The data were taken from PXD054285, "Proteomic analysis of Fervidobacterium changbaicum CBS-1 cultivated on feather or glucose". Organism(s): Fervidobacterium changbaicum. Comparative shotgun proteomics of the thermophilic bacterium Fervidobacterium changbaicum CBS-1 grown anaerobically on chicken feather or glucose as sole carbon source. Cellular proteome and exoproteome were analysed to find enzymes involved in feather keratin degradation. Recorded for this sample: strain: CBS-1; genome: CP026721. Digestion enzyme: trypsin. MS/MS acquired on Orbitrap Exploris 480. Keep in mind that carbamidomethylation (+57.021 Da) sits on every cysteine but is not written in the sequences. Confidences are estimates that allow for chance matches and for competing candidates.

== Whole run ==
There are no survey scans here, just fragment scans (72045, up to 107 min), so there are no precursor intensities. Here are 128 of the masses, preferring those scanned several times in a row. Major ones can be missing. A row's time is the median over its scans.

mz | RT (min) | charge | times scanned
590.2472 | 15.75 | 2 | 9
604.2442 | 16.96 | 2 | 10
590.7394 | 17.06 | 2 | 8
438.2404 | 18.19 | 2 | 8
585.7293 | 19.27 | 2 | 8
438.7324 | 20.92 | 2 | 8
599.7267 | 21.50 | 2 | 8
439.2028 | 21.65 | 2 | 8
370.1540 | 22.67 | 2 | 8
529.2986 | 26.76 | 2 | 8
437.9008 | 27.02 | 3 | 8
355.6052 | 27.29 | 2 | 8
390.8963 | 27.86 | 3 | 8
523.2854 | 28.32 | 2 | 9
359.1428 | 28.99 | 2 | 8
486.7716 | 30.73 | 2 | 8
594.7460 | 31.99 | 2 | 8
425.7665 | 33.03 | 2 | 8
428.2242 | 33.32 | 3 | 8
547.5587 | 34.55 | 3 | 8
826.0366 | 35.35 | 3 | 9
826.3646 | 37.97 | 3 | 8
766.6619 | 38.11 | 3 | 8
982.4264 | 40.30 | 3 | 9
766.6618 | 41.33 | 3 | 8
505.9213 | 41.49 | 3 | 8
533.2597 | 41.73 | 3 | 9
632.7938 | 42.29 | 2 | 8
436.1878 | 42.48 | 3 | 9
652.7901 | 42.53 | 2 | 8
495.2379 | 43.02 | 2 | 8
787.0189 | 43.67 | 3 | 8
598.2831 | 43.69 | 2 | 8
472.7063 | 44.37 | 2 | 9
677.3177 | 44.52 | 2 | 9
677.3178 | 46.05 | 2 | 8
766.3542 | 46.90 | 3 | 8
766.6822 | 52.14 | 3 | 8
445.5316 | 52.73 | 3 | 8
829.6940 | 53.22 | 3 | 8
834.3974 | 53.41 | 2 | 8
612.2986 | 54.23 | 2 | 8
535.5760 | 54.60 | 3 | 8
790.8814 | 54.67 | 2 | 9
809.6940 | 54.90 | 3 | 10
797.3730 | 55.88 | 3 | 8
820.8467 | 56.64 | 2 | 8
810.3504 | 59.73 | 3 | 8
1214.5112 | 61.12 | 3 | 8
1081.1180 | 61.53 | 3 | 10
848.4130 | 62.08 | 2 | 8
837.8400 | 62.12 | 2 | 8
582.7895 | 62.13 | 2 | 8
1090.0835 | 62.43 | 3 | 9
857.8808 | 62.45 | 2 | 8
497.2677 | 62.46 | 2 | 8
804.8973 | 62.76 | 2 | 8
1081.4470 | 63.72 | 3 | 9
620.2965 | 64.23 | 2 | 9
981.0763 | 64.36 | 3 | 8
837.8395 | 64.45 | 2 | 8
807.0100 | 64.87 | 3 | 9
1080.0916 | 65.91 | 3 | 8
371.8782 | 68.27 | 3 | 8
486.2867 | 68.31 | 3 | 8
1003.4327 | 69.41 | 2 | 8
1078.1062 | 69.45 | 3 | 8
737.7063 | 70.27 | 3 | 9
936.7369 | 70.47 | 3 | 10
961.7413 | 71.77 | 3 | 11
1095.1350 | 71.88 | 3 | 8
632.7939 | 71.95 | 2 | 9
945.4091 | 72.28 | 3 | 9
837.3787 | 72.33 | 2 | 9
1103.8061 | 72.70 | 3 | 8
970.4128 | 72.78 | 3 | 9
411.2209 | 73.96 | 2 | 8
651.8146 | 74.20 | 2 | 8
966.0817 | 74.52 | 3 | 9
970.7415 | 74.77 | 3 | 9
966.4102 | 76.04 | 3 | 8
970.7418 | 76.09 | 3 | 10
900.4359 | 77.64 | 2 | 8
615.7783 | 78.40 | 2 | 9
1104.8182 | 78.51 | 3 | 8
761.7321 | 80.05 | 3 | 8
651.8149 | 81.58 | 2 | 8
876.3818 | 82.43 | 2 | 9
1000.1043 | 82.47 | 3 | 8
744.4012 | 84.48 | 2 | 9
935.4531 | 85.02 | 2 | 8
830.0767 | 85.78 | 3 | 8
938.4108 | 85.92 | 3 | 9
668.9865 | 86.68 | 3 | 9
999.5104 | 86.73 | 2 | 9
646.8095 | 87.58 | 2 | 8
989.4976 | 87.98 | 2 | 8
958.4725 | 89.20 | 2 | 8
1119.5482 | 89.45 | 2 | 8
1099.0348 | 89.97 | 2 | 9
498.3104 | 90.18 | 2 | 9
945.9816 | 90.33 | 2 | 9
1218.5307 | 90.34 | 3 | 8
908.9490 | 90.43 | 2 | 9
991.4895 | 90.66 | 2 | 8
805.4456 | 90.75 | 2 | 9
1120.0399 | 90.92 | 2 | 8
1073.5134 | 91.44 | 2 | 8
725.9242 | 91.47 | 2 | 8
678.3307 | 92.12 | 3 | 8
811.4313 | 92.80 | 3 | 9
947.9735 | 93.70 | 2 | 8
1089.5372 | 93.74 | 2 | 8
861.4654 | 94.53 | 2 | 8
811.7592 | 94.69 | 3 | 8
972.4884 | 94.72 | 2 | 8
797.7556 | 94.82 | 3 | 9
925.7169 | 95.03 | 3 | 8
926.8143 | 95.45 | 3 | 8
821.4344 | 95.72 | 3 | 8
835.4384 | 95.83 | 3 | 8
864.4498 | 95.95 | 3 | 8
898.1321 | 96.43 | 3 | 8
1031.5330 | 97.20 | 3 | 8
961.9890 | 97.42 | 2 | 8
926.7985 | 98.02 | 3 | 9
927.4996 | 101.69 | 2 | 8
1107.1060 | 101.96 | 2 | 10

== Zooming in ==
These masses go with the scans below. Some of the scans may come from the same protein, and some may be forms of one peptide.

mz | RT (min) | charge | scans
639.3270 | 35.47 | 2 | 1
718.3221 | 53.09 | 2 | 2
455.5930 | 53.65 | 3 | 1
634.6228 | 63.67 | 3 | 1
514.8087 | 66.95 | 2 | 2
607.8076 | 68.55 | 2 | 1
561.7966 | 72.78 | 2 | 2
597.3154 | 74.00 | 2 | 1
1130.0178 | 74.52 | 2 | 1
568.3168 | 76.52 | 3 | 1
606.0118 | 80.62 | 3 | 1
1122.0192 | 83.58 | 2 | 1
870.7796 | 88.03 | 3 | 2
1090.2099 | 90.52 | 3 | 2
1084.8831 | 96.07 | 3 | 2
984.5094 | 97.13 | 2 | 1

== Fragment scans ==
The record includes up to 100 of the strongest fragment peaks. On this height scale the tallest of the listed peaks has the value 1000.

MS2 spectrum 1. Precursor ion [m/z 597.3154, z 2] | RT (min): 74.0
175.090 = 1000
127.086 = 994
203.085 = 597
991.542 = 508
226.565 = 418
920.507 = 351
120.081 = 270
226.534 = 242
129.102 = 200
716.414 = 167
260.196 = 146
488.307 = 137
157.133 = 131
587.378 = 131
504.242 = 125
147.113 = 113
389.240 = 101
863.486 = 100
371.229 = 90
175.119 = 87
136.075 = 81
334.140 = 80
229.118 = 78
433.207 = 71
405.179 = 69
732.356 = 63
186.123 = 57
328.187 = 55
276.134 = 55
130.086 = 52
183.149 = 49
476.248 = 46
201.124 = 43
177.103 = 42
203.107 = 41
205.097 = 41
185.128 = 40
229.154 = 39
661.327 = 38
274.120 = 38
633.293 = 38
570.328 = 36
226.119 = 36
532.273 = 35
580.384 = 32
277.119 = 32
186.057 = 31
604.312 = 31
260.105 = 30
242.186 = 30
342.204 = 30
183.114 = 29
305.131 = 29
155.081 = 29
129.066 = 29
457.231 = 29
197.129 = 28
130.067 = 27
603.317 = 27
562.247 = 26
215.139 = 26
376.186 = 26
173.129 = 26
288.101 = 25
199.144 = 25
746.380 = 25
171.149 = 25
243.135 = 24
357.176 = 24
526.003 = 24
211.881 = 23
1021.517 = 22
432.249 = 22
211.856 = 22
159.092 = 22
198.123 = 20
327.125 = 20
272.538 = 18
Plausible peptides:
- AMAGFEVVELK, 0.99
Source protein: Probable glycine dehydrogenase (decarboxylating) subunit 2 (gcvPB, A0ABX5QRC0)
Fragment matches: 120.081: imm(F), 129.066: internal AG, 129.102: y1-H2O, 130.086: y1-NH3, 147.113: y1, 171.149: internal VV-CO, 175.090: a2, 177.103: internal GF-CO, 199.144: internal VV, 201.124: internal EV-CO, 203.085: b2, 205.097: internal GF, 215.139: internal EL-CO, 229.118: internal EV, 242.186: y2-H2O, 243.135: internal EL, 260.105: internal MAG, 260.196: y2, 274.120: b3, 276.134: internal AGF, 277.119: internal FE, 328.187: internal EVV, 334.140: internal GFE, 342.204: internal VEL, 371.229: y3-H2O, 376.186: internal FEV, 389.240: y3, 405.179: internal AGFE, 432.249: y7^2, 433.207: internal GFEV, 457.231: internal EVVE, 488.307: y4, 587.378: y5, 716.414: y6, 863.486: y7, 920.507: y8, 991.542: y9

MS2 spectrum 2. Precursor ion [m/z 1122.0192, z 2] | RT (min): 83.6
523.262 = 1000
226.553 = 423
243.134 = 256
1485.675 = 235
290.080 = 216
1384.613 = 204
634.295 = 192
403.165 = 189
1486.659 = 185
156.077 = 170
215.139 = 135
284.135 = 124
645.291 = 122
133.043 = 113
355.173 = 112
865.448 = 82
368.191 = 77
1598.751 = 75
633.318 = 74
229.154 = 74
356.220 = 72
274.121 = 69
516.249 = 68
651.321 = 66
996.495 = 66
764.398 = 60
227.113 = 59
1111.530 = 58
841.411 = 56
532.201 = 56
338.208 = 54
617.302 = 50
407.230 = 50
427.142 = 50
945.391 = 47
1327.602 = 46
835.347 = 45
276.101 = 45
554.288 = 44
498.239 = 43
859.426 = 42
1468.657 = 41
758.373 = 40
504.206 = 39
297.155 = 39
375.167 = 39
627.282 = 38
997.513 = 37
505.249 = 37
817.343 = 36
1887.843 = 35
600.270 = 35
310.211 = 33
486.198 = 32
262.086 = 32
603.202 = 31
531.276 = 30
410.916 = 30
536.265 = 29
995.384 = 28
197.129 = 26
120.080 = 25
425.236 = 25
Plausible peptides:
- ELLCEITGTDDMTLQPAAGAH, 0.99
Source protein: Probable glycine dehydrogenase (decarboxylating) subunit 2 (gcvPB, A0ABX5QRC0)
Fragment matches: 133.043: imm(C(cam)), 156.077: y1, 215.139: a2, 227.113: y2, 243.134: b2, 262.086: internal CE-CO, 274.121: internal LC, 284.135: y3, 290.080: internal CE, 297.155: internal QPA, 338.208: b3-H2O, 355.173: y4, 356.220: b3, 368.191: internal QPAA, 403.165: internal LCE, 498.239: b4-H2O, 516.249: b4, 523.262: y6, 627.282: b5-H2O, 634.295: y7-NH3, 645.291: b5, 651.321: y7, 758.373: b6, 764.398: y8, 841.411: b7-H2O, 859.426: b7, 865.448: y9, 996.495: y10, 1111.530: y11, 1327.602: y13, 1384.613: y14, 1468.657: y15-NH3, 1485.675: y15, 1598.751: y16, 1887.843: y18

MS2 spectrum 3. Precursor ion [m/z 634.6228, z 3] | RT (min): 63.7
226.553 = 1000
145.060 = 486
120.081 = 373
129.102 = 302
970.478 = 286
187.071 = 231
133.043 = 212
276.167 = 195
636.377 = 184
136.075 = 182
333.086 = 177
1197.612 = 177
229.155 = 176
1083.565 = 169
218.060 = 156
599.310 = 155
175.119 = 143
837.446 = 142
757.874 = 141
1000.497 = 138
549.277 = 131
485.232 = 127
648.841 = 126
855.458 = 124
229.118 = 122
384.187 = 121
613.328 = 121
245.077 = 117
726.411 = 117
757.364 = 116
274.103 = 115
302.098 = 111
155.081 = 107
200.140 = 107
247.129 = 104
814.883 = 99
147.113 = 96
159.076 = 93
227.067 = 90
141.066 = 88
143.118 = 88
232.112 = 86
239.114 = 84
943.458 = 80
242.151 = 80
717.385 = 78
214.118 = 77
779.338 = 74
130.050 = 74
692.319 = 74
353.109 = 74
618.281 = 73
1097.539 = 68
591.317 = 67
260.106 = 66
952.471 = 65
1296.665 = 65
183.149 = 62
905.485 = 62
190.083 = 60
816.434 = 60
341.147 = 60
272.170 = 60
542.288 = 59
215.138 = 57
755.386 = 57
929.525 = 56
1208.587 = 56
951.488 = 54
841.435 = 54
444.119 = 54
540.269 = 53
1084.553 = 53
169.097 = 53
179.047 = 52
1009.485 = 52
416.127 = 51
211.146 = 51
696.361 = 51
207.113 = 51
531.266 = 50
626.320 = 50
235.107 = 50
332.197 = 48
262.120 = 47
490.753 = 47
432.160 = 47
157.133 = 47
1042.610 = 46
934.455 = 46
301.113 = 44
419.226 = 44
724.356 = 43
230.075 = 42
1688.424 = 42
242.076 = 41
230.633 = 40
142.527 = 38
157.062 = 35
Plausible peptides:
- SGEDGCVNLDELKTHLD, 0.99
Source protein: Probable glycine dehydrogenase (decarboxylating) subunit 2 (gcvPB, A0ABX5QRC0)
Fragment matches: 133.043: imm(C(cam)), 145.060: b2, 229.118: y2-H2O, 247.129: y2, 274.103: b3, 302.098: internal GED, 333.086: internal DGC, 384.187: y3, 419.226: y7-H2O^2, 485.232: y4, 542.288: y9^2, 599.310: y10^2, 613.328: y5, 648.841: y11^2, 726.411: y6, 757.364: y13^2, 814.883: y14^2, 837.446: y7-H2O, 855.458: y7, 952.471: y8-H2O, 970.478: y8, 1083.565: y9, 1197.612: y10, 1296.665: y11

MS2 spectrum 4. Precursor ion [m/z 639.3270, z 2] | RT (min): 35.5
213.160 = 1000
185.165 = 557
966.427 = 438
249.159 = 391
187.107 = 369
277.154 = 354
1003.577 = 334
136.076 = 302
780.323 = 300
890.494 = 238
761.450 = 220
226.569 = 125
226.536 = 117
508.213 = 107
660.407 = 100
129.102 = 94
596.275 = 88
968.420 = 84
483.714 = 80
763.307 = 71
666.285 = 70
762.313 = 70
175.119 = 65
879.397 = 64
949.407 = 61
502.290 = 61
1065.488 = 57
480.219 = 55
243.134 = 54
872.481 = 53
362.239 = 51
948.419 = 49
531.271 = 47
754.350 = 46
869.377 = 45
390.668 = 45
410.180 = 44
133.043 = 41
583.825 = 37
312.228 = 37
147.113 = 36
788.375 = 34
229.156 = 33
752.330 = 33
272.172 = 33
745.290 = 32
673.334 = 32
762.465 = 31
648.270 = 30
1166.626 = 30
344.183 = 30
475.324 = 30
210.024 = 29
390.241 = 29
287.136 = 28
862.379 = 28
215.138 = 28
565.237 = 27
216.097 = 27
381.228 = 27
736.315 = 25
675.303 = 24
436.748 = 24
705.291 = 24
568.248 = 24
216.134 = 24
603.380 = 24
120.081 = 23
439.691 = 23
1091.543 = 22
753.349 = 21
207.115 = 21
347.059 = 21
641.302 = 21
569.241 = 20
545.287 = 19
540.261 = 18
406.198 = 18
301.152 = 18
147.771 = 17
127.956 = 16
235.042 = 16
Plausible peptides:
- VLVPDSAHGTNPA, 0.99
Source protein: Probable glycine dehydrogenase (decarboxylating) subunit 2 (gcvPB, A0ABX5QRC0)
Fragment matches: 185.165: a2, 187.107: y2, 213.160: b2, 301.152: y3, 312.228: b3, 410.180: internal HGTN, 483.714: y10^2, 508.213: internal PDSAH, 565.237: internal PDSAHG, 596.275: y6, 754.350: y8, 869.377: y9, 948.419: y10-H2O, 949.407: y10-NH3, 966.427: y10, 1065.488: y11, 1091.543: b11

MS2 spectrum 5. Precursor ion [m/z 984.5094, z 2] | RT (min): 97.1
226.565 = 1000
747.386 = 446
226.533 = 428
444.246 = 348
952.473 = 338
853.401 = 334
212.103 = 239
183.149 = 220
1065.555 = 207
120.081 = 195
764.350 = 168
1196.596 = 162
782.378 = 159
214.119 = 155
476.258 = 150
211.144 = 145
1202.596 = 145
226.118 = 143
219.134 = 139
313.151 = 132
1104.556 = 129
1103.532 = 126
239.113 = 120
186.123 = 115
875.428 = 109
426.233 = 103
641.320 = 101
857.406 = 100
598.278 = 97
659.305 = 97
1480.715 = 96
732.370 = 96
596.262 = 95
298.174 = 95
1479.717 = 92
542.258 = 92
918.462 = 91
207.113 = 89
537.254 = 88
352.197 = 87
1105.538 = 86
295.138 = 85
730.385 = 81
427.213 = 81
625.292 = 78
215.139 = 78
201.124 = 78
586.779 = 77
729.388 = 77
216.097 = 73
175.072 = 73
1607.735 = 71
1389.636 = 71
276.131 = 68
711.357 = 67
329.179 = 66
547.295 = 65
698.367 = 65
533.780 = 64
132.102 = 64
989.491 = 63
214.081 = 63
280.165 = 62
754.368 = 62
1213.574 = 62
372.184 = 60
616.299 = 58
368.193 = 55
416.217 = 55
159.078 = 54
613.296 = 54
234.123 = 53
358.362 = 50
Plausible peptides:
- THLDESVAVIMLTNPNTL, 0.99
Source protein: Probable glycine dehydrogenase (decarboxylating) subunit 2 (gcvPB, A0ABX5QRC0)
Fragment matches: 132.102: y1, 215.139: y2-H2O, 239.113: b2, 295.138: internal TNP-H2O, 313.151: internal TNP, 329.179: y3-H2O, 352.197: b3, 426.233: y4-H2O, 427.213: y4-NH3, 444.246: y4, 596.262: b5, 641.320: y6-H2O, 764.350: b7-H2O, 853.401: b8, 952.473: b9, 1065.555: b10, 1196.596: b11

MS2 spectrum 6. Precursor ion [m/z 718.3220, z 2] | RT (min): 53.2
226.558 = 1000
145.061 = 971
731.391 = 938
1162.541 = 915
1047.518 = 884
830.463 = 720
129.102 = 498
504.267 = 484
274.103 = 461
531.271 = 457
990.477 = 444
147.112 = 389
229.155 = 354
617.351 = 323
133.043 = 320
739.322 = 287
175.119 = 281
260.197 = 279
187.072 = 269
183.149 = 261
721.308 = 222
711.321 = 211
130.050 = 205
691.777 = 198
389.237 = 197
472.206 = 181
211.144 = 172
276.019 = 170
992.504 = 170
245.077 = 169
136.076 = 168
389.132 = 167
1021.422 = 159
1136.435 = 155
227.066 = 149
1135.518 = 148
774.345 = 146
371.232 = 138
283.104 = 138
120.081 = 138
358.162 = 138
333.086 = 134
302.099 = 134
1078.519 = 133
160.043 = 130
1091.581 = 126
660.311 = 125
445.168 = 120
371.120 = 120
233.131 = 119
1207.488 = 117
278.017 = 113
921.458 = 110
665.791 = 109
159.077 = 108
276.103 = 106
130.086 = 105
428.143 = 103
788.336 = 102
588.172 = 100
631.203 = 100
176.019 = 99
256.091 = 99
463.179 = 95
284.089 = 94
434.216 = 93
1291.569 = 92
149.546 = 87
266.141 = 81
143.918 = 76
Relative to scan 3, this peptide measures about 466.22 Da lighter. The peaks in common include scan 3's b2 and b3. Moved by the same mass: scan 3's y5 to 147.112 (y1 here), y6 to 260.197 (y2 here), y7 to 389.237 (y3 here), y8 to 504.267 (y4 here), y9 to 617.351 (y5 here).
Plausible peptides:
- SGEDGCVNLDELK, 0.99
Source protein: Probable glycine dehydrogenase (decarboxylating) subunit 2 (gcvPB, A0ABX5QRC0)
Fragment matches: 129.102: y1-H2O, 130.086: y1-NH3, 133.043: imm(C(cam)), 145.061: b2, 147.112: y1, 159.077: internal GE-CO, 187.072: internal GE, 227.066: internal ED-H2O, 245.077: internal ED, 256.091: b3-H2O, 260.197: y2, 274.103: b3, 284.089: internal GED-H2O, 302.099: internal GED, 333.086: internal DGC, 358.162: internal LDE, 371.120: b4-H2O, 371.232: y3-H2O, 389.132: b4, 389.237: y3, 428.143: b5-H2O, 472.206: internal NLDE, 504.267: y4, 588.172: b6-H2O, 617.351: y5, 731.391: y6, 830.463: y7, 1047.518: y9, 1162.541: y10, 1291.569: y11

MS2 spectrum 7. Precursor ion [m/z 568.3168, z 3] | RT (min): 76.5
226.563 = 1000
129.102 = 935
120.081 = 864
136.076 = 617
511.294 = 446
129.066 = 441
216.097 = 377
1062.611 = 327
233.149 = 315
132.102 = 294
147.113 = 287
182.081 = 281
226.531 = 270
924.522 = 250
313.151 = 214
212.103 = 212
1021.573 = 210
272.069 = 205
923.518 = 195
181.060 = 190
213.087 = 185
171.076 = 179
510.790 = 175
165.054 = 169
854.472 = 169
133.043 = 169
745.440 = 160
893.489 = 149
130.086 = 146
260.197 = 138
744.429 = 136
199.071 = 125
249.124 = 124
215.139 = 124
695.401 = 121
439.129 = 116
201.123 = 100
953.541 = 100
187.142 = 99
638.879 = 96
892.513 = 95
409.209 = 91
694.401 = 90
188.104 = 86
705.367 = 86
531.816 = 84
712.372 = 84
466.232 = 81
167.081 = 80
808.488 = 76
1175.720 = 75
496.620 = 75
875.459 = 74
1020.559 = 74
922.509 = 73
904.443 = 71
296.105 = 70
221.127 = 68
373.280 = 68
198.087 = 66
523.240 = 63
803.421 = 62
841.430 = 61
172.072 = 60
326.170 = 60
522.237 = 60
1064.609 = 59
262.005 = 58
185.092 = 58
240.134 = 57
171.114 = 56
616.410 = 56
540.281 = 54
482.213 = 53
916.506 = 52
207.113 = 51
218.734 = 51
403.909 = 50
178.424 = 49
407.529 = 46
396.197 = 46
Plausible peptides:
- TNPNTLGLFEKDILK, 0.99
Source protein: Probable glycine dehydrogenase (decarboxylating) subunit 2 (gcvPB, A0ABX5QRC0)
Fragment matches: 120.081: imm(F), 129.102: y1-H2O, 130.086: y1-NH3, 147.113: y1, 187.142: y3^2, 188.104: a2, 198.087: b2-H2O, 199.071: b2-NH3, 216.097: b2, 260.197: y2, 313.151: b3, 373.280: y3, 496.620: y13^3, 531.816: y9^2, 616.410: y5, 638.879: y11^2, 744.429: y13^2, 745.440: y6, 892.513: y7, 1062.611: y9, 1175.720: y10

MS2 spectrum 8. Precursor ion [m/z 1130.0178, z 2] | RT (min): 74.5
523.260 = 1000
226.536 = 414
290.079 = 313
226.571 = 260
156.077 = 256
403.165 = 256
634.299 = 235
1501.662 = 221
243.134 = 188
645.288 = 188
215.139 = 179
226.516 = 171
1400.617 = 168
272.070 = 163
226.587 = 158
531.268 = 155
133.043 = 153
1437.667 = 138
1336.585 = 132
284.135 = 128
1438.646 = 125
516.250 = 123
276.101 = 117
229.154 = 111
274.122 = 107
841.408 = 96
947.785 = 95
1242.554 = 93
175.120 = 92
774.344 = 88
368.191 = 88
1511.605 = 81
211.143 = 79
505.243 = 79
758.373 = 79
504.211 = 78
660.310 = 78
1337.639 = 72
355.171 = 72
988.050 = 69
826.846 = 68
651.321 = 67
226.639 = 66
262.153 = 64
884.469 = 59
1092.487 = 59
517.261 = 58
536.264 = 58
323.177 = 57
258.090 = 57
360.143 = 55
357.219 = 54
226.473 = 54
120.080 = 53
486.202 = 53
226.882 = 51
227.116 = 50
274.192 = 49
Against scan 2, this peptide measures about 16.00 Da heavier. The peaks in common include that scan's b5, b6, y1, y2, y3, y4, y6 and y7. Shifted by that mass: scan 2's y14 to 1400.617, y15 to 1501.662.
Plausible peptides:
- ELLCEITGTDDM(+15.99)TLQPAAGAH, 0.98
Source protein: Probable glycine dehydrogenase (decarboxylating) subunit 2 (gcvPB, A0ABX5QRC0)
Fragment matches: 133.043: imm(C(cam)), 156.077: y1, 215.139: a2, 227.116: y2, 243.134: b2, 272.070: internal CE-H2O, 274.122: internal LC, 284.135: y3, 290.079: internal CE, 355.171: y4, 368.191: internal QPAA, 403.165: internal LCE, 504.211: internal CEIT, 516.250: b4, 523.260: y6, 634.299: y7-NH3, 645.288: b5, 651.321: y7, 758.373: b6, 841.408: b7-H2O, 1242.554: y12, 1400.617: y14, 1437.667: y15-CH4SO, 1501.662: y15

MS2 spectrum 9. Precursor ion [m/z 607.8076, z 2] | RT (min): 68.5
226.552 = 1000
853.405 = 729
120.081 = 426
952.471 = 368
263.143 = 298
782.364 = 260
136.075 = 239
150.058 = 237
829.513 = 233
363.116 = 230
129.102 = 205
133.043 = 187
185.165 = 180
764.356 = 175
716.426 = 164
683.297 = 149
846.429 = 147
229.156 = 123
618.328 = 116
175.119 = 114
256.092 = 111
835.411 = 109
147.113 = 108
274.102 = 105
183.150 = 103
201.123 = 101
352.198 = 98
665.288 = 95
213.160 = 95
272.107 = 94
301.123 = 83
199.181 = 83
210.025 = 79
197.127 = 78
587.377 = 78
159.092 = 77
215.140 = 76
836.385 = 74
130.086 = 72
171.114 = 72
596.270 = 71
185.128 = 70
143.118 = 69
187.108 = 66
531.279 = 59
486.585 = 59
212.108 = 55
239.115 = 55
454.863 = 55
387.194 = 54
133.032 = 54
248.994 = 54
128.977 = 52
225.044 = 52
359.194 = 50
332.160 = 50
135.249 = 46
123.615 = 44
Relative to scan 5, the neutral mass is about 753.40 Da lighter. Shared peaks include scan 5's b2, b3, b5, b8 and b9.
Plausible peptides:
- THLDESVAVIM, 0.99
Source protein: Probable glycine dehydrogenase (decarboxylating) subunit 2 (gcvPB, A0ABX5QRC0)
Fragment matches: 150.058: y1, 239.115: b2, 263.143: y2, 352.198: b3, 596.270: b5, 665.288: b6-H2O, 683.297: b6, 764.356: b7-H2O, 782.364: b7, 835.411: b8-H2O, 853.405: b8, 952.471: b9

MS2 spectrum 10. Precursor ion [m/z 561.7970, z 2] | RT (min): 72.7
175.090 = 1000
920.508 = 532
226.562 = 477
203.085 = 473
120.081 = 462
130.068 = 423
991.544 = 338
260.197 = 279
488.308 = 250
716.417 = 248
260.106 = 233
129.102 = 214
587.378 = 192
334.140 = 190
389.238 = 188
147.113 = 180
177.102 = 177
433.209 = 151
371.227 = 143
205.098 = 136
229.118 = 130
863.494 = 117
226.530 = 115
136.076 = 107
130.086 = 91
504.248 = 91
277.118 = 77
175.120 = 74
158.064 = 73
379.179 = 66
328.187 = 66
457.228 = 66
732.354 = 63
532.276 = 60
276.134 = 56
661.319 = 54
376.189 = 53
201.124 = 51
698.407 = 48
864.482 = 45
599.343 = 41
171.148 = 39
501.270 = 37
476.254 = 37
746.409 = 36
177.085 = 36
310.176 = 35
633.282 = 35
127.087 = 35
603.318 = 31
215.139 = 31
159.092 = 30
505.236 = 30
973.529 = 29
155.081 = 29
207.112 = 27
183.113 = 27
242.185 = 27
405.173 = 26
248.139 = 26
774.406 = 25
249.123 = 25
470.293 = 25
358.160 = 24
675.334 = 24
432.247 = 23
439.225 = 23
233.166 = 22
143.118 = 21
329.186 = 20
Relative to scan 1, the neutral mass is about 71.04 Da lighter. Shared peaks include scan 1's y3, y4, y5, y6, y7, y7^2, y8 and y9. Shifted by that mass: scan 1's b3 to 203.085 (b2 here).
Plausible peptides:
- MAGFEVVELK, 0.99
Source protein: Probable glycine dehydrogenase (decarboxylating) subunit 2 (gcvPB, A0ABX5QRC0)
Fragment matches: 120.081: imm(F), 129.102: y1-H2O, 130.086: y1-NH3, 147.113: y1, 175.090: a2, 177.102: internal GF-CO, 201.124: internal EV-CO, 203.085: b2, 205.098: internal GF, 229.118: internal EV, 242.185: y2-H2O, 249.123: internal FE-CO, 260.106: b3, 260.197: y2, 276.134: internal AGF, 277.118: internal FE, 310.176: internal EVV-H2O, 328.187: internal EVV, 334.140: internal GFE, 371.227: y3-H2O, 376.189: internal FEV, 389.238: y3, 432.247: y7^2, 433.209: internal GFEV, 457.228: internal EVVE, 470.293: y4-H2O, 488.308: y4, 587.378: y5, 698.407: y6-H2O, 716.417: y6, 863.494: y7, 920.508: y8, 973.529: y9-H2O, 991.544: y9

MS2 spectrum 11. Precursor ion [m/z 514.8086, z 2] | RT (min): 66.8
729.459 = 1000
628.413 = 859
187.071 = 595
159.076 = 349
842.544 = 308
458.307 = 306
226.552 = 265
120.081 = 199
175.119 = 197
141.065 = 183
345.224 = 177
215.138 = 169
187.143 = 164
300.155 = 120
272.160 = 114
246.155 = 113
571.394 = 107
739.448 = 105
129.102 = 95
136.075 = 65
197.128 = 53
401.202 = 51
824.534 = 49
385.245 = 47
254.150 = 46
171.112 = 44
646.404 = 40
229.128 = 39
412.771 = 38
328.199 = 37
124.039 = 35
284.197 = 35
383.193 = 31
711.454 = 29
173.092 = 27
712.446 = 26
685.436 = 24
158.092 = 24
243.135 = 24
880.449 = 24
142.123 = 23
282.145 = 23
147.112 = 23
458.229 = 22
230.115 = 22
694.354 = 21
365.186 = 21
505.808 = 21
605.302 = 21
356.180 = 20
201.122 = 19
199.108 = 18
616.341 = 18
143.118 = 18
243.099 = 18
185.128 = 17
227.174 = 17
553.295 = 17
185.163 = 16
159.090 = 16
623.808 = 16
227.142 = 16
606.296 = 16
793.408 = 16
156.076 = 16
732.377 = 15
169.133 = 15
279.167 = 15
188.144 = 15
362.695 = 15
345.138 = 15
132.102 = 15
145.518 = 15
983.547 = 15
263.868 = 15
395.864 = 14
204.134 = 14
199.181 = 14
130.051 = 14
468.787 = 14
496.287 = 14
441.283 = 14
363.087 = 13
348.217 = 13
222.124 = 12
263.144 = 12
Plausible peptides:
- GELTGLLVAR, 0.99
Source protein: Probable glycine dehydrogenase (decarboxylating) subunit 2 (gcvPB, A0ABX5QRC0)
Fragment matches: 143.118: internal GL-CO, 158.092: y1-NH3, 159.076: a2, 171.112: internal GL, 175.119: y1, 187.071: b2, 187.143: internal LT-CO, 188.144: internal LT-CO 13C, 197.128: internal LT-H2O, 199.181: internal LL-CO, 215.138: internal LT, 227.174: internal LL, 229.128: y2-NH3, 243.135: internal EL, 246.155: y2, 272.160: a3, 282.145: b3-H2O, 284.197: internal GLL, 300.155: b3, 328.199: y3-NH3, 345.224: y3, 383.193: b4-H2O, 385.245: internal LTGL, 401.202: b4, 412.771: y8-H2O^2, 441.283: y4-NH3, 458.307: y4, 553.295: b6-H2O, 571.394: y5, 628.413: y6, 711.454: y7-H2O, 729.459: y7, 824.534: y8-H2O, 842.544: y8

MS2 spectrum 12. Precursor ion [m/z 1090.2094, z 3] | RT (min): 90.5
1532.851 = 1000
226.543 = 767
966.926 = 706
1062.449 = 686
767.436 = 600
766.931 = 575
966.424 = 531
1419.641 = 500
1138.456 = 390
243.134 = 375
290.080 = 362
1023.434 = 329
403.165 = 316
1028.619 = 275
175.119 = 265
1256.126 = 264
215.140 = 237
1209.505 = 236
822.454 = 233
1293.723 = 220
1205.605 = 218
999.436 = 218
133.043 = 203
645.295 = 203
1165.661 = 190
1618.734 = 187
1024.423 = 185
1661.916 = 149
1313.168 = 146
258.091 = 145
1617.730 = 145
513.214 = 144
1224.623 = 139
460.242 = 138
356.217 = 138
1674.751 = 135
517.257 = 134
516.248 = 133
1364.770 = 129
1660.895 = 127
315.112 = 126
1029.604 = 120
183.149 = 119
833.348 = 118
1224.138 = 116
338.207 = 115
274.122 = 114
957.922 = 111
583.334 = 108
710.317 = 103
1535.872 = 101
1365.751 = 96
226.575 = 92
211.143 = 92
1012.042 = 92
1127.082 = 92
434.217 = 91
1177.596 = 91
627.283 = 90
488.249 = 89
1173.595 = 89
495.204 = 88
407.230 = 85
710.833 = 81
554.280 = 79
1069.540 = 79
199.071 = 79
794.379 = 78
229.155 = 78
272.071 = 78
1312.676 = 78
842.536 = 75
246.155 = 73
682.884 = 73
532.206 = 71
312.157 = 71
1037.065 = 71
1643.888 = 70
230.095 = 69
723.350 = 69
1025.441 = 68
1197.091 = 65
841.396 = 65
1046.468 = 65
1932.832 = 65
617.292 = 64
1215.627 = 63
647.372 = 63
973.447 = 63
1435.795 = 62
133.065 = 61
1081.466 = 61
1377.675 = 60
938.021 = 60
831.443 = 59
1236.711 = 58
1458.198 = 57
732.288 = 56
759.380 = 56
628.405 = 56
Relative to scan 8, this peptide measures about 1009.59 Da heavier. Shared peaks include that scan's b2, b4 and b5. Moved by the same mass: scan 8's y1 to 1165.661 (y11 here), y2 to 1236.711 (y12 here), y3 to 1293.723 (y13 here), y4 to 1364.770 (y14 here), y6 to 1532.851 (y16 here).
Plausible peptides:
- ELLCEITGTDDM(+15.99)TLQPAAGAHGELTGLLVAR, 0.99
Source protein: Probable glycine dehydrogenase (decarboxylating) subunit 2 (gcvPB, A0ABX5QRC0)
Fragment matches: 133.043: imm(C(cam)), 175.119: y1, 215.140: a2, 243.134: b2, 246.155: y2, 338.207: b3-H2O, 356.217: b3, 403.165: internal LCE, 488.249: a4, 516.248: b4, 583.334: y11^2, 617.292: a5, 627.283: b5-H2O, 628.405: y6, 645.295: b5, 647.372: y13^2, 682.884: y14^2, 766.931: y16^2, 767.436: y16^2 13C, 822.454: y17-NH3^2, 841.396: b7-H2O, 842.536: y8, 938.021: y19^2, 1028.619: y10, 1165.661: y11, 1197.091: y24-NH3^2, 1205.605: y24^2, 1236.711: y12, 1256.126: y25^2, 1293.723: y13, 1312.676: y26^2, 1313.168: y26^2 13C, 1364.770: y14, 1435.795: y15, 1532.851: y16, 1643.888: y17-NH3, 1660.895: y17

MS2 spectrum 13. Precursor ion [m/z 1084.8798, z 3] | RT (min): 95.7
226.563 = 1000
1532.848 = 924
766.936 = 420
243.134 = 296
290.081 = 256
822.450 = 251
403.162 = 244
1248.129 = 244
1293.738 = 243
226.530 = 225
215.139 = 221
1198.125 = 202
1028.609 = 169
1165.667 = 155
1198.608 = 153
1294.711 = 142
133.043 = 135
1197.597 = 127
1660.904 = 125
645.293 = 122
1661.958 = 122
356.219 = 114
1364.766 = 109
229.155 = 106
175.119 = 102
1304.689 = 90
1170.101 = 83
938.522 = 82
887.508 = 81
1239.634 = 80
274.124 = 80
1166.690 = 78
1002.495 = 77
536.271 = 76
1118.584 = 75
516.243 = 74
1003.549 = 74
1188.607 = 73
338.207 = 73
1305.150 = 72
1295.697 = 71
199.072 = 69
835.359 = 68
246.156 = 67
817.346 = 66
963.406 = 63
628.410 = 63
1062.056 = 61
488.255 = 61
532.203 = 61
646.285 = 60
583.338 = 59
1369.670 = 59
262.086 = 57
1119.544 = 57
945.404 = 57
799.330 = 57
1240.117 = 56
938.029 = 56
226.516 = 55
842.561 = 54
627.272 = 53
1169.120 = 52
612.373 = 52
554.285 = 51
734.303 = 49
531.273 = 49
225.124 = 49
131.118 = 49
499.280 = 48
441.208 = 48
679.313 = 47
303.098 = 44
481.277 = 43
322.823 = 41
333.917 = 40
Against scan 12, this peptide measures about 15.99 Da lighter. Shared peaks include that scan's y11, y11^2, y13, y14, y16, y16^2, y17 and y19^2. Shifted by that mass, divided by the ion's charge: scan 12's y24^2 to 1197.597, y25^2 to 1248.129, y26^2 to 1304.689.
Plausible peptides:
- ELLCEITGTDDMTLQPAAGAHGELTGLLVAR, 0.99
Source protein: Probable glycine dehydrogenase (decarboxylating) subunit 2 (gcvPB, A0ABX5QRC0)
Fragment matches: 133.043: imm(C(cam)), 175.119: y1, 215.139: a2, 225.124: b2-H2O, 243.134: b2, 246.156: y2, 262.086: internal CE-CO, 274.124: internal LC, 290.081: internal CE, 338.207: b3-H2O, 356.219: b3, 403.162: internal LCE, 488.255: a4, 516.243: b4, 583.338: y11^2, 627.272: b5-H2O, 628.410: y6, 645.293: b5, 766.936: y16^2, 822.450: y17-NH3^2, 842.561: y8, 887.508: y18^2, 938.029: y19^2, 938.522: y19^2 13C, 1003.549: y20^2, 1028.609: y10, 1118.584: y22^2, 1165.667: y11, 1169.120: y23^2, 1188.607: y24-H2O^2, 1197.597: y24^2, 1239.634: y25-NH3^2, 1248.129: y25^2, 1293.738: y13, 1304.689: y26^2, 1364.766: y14, 1532.848: y16, 1660.904: y17

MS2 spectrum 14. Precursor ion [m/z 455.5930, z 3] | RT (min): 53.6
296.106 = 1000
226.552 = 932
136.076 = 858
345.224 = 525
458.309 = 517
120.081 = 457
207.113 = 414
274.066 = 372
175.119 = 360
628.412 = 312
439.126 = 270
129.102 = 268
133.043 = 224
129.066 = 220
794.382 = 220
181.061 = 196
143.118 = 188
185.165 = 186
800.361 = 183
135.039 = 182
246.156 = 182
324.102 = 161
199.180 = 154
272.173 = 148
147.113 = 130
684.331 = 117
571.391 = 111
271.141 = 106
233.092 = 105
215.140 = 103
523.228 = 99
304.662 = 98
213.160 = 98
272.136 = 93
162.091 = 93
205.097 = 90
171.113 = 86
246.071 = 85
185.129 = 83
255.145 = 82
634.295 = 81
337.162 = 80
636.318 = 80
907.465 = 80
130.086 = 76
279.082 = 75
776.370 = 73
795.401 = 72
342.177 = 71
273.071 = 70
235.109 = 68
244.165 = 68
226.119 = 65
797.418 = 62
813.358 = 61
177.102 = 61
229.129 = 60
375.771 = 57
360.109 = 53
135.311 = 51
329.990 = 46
Against scan 11, the neutral mass is about 336.15 Da heavier. Shared peaks include scan 11's y1, y2, y3, y4, y5 and y6. Shifted by that mass: that scan's b2 to 523.228 (b6 here), b3 to 636.318 (b7 here).
Plausible peptides:
- AGAHGELTGLLVAR, 0.99
Source protein: Probable glycine dehydrogenase (decarboxylating) subunit 2 (gcvPB, A0ABX5QRC0)
Fragment matches: 129.066: b2, 175.119: y1, 229.129: y2-NH3, 246.156: y2, 337.162: b4, 345.224: y3, 458.309: y4, 523.228: b6, 571.391: y5, 628.412: y6, 636.318: b7, 776.370: b9-H2O, 794.382: b9, 907.465: b10

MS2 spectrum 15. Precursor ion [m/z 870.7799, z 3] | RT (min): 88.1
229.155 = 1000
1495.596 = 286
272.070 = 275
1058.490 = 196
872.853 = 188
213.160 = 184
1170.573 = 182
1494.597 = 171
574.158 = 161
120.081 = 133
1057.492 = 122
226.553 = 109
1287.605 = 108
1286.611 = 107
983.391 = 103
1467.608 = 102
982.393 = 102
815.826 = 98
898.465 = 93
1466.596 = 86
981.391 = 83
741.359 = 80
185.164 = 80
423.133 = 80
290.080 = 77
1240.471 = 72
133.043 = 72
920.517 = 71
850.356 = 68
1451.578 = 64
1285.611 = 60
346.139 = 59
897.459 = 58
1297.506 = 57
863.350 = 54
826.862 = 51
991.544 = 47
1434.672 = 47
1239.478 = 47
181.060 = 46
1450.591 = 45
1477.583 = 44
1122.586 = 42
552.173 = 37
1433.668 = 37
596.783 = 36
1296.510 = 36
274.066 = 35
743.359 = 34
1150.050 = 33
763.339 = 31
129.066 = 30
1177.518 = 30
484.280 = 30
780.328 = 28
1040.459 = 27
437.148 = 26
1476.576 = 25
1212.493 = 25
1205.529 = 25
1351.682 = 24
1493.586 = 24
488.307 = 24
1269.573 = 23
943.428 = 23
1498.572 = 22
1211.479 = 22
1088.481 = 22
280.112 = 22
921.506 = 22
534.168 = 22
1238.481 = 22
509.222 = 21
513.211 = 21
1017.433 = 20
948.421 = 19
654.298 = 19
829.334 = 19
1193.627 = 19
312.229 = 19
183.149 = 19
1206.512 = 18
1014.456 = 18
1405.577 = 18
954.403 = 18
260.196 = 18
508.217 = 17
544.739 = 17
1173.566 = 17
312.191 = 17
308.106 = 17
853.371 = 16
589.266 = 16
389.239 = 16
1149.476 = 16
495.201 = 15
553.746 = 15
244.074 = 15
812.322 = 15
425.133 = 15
Compared with scan 4, this peptide measures about 1332.68 Da heavier. Shared peaks include that scan's b2 and b3. Shifted by that mass, divided by the ion's charge: scan 4's y10^2 to 1150.050 (y23^2 here).
Plausible peptides:
- VLVPDSAHGTNPASAAMAGFEVVELK, 0.90
Source protein: Probable glycine dehydrogenase (decarboxylating) subunit 2 (gcvPB, A0ABX5QRC0)
Fragment matches: 120.081: imm(F), 185.164: a2, 213.160: b2, 260.196: y2, 312.229: b3, 389.239: y3, 488.307: y4, 920.517: y8, 991.544: y9, 1122.586: y10, 1150.050: y23^2, 1193.627: y11, 1351.682: y13

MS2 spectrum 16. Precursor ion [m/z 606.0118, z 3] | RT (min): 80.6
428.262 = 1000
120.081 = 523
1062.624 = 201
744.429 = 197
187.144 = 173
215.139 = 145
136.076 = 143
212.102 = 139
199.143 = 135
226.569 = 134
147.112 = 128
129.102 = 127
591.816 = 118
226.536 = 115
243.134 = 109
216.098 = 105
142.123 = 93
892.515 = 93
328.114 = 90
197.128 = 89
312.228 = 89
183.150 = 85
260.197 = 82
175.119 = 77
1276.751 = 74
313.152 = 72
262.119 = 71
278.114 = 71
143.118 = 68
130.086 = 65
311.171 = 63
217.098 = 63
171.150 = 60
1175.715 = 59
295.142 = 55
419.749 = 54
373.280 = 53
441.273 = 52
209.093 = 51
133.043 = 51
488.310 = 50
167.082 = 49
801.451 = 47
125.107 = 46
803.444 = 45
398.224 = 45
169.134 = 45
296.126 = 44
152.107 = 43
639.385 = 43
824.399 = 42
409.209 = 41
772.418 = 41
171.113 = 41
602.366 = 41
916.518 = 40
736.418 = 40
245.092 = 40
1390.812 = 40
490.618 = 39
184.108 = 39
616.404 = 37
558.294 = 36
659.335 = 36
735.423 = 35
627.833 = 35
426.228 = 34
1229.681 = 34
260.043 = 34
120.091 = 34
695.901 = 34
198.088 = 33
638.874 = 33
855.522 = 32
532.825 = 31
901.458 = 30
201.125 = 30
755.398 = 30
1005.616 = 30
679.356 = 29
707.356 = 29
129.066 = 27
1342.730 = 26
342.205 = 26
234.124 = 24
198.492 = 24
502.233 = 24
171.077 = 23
Against scan 7, the neutral mass is about 113.09 Da heavier. Shared peaks include scan 7's y3, y3^2, y5, y7, y9, y10, y11^2 and y13^2.
Plausible peptides:
- LTNPNTLGLFEKDILK, 0.99
Source protein: Probable glycine dehydrogenase (decarboxylating) subunit 2 (gcvPB, A0ABX5QRC0)
Fragment matches: 120.081: imm(F), 129.102: y1-H2O, 130.086: y1-NH3, 147.112: y1, 187.144: y3^2, 197.128: b2-H2O, 215.139: b2, 260.197: y2, 295.142: internal TNP-H2O, 311.171: b3-H2O, 313.152: internal TNP, 342.205: internal DIL, 373.280: y3, 409.209: b4-NH3, 488.310: y4, 616.404: y5, 638.874: y11^2, 695.901: y12^2, 735.423: y13-H2O^2, 744.429: y13^2, 801.451: y14^2, 892.515: y7, 1062.624: y9, 1175.715: y10, 1276.751: y11, 1390.812: y12

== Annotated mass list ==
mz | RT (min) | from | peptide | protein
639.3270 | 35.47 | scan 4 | VLVPDSAHGTNPA | gcvPB
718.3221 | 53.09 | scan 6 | SGEDGCVNLDELK | gcvPB
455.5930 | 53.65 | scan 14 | AGAHGELTGLLVAR | gcvPB
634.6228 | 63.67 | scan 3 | SGEDGCVNLDELKTHLD | gcvPB
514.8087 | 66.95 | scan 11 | GELTGLLVAR | gcvPB
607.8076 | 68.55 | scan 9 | THLDESVAVIM | gcvPB
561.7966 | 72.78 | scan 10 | MAGFEVVELK | gcvPB
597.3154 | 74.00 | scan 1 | AMAGFEVVELK | gcvPB
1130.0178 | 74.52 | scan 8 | ELLCEITGTDDM(+15.99)TLQPAAGAH | gcvPB
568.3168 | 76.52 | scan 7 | TNPNTLGLFEKDILK | gcvPB
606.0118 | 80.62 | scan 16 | LTNPNTLGLFEKDILK | gcvPB
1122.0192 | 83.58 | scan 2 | ELLCEITGTDDMTLQPAAGAH | gcvPB
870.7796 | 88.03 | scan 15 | VLVPDSAHGTNPASAAMAGFEVVELK | gcvPB
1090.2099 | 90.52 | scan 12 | ELLCEITGTDDM(+15.99)TLQPAAGAHGELTGLLVAR | gcvPB
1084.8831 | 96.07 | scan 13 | ELLCEITGTDDMTLQPAAGAHGELTGLLVAR | gcvPB
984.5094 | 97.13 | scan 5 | THLDESVAVIMLTNPNTL | gcvPB

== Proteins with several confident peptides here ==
- Scans 1, 2, 3, 4, 5, 6, 7, 8, 9, 10, 11, 12, 13, 14, 15 and 16: 14 peptides of Probable glycine dehydrogenase (decarboxylating) subunit 2 (gcvPB, A0ABX5QRC0). These scans cover residues 112-142 and 157-222 of its 477 residues.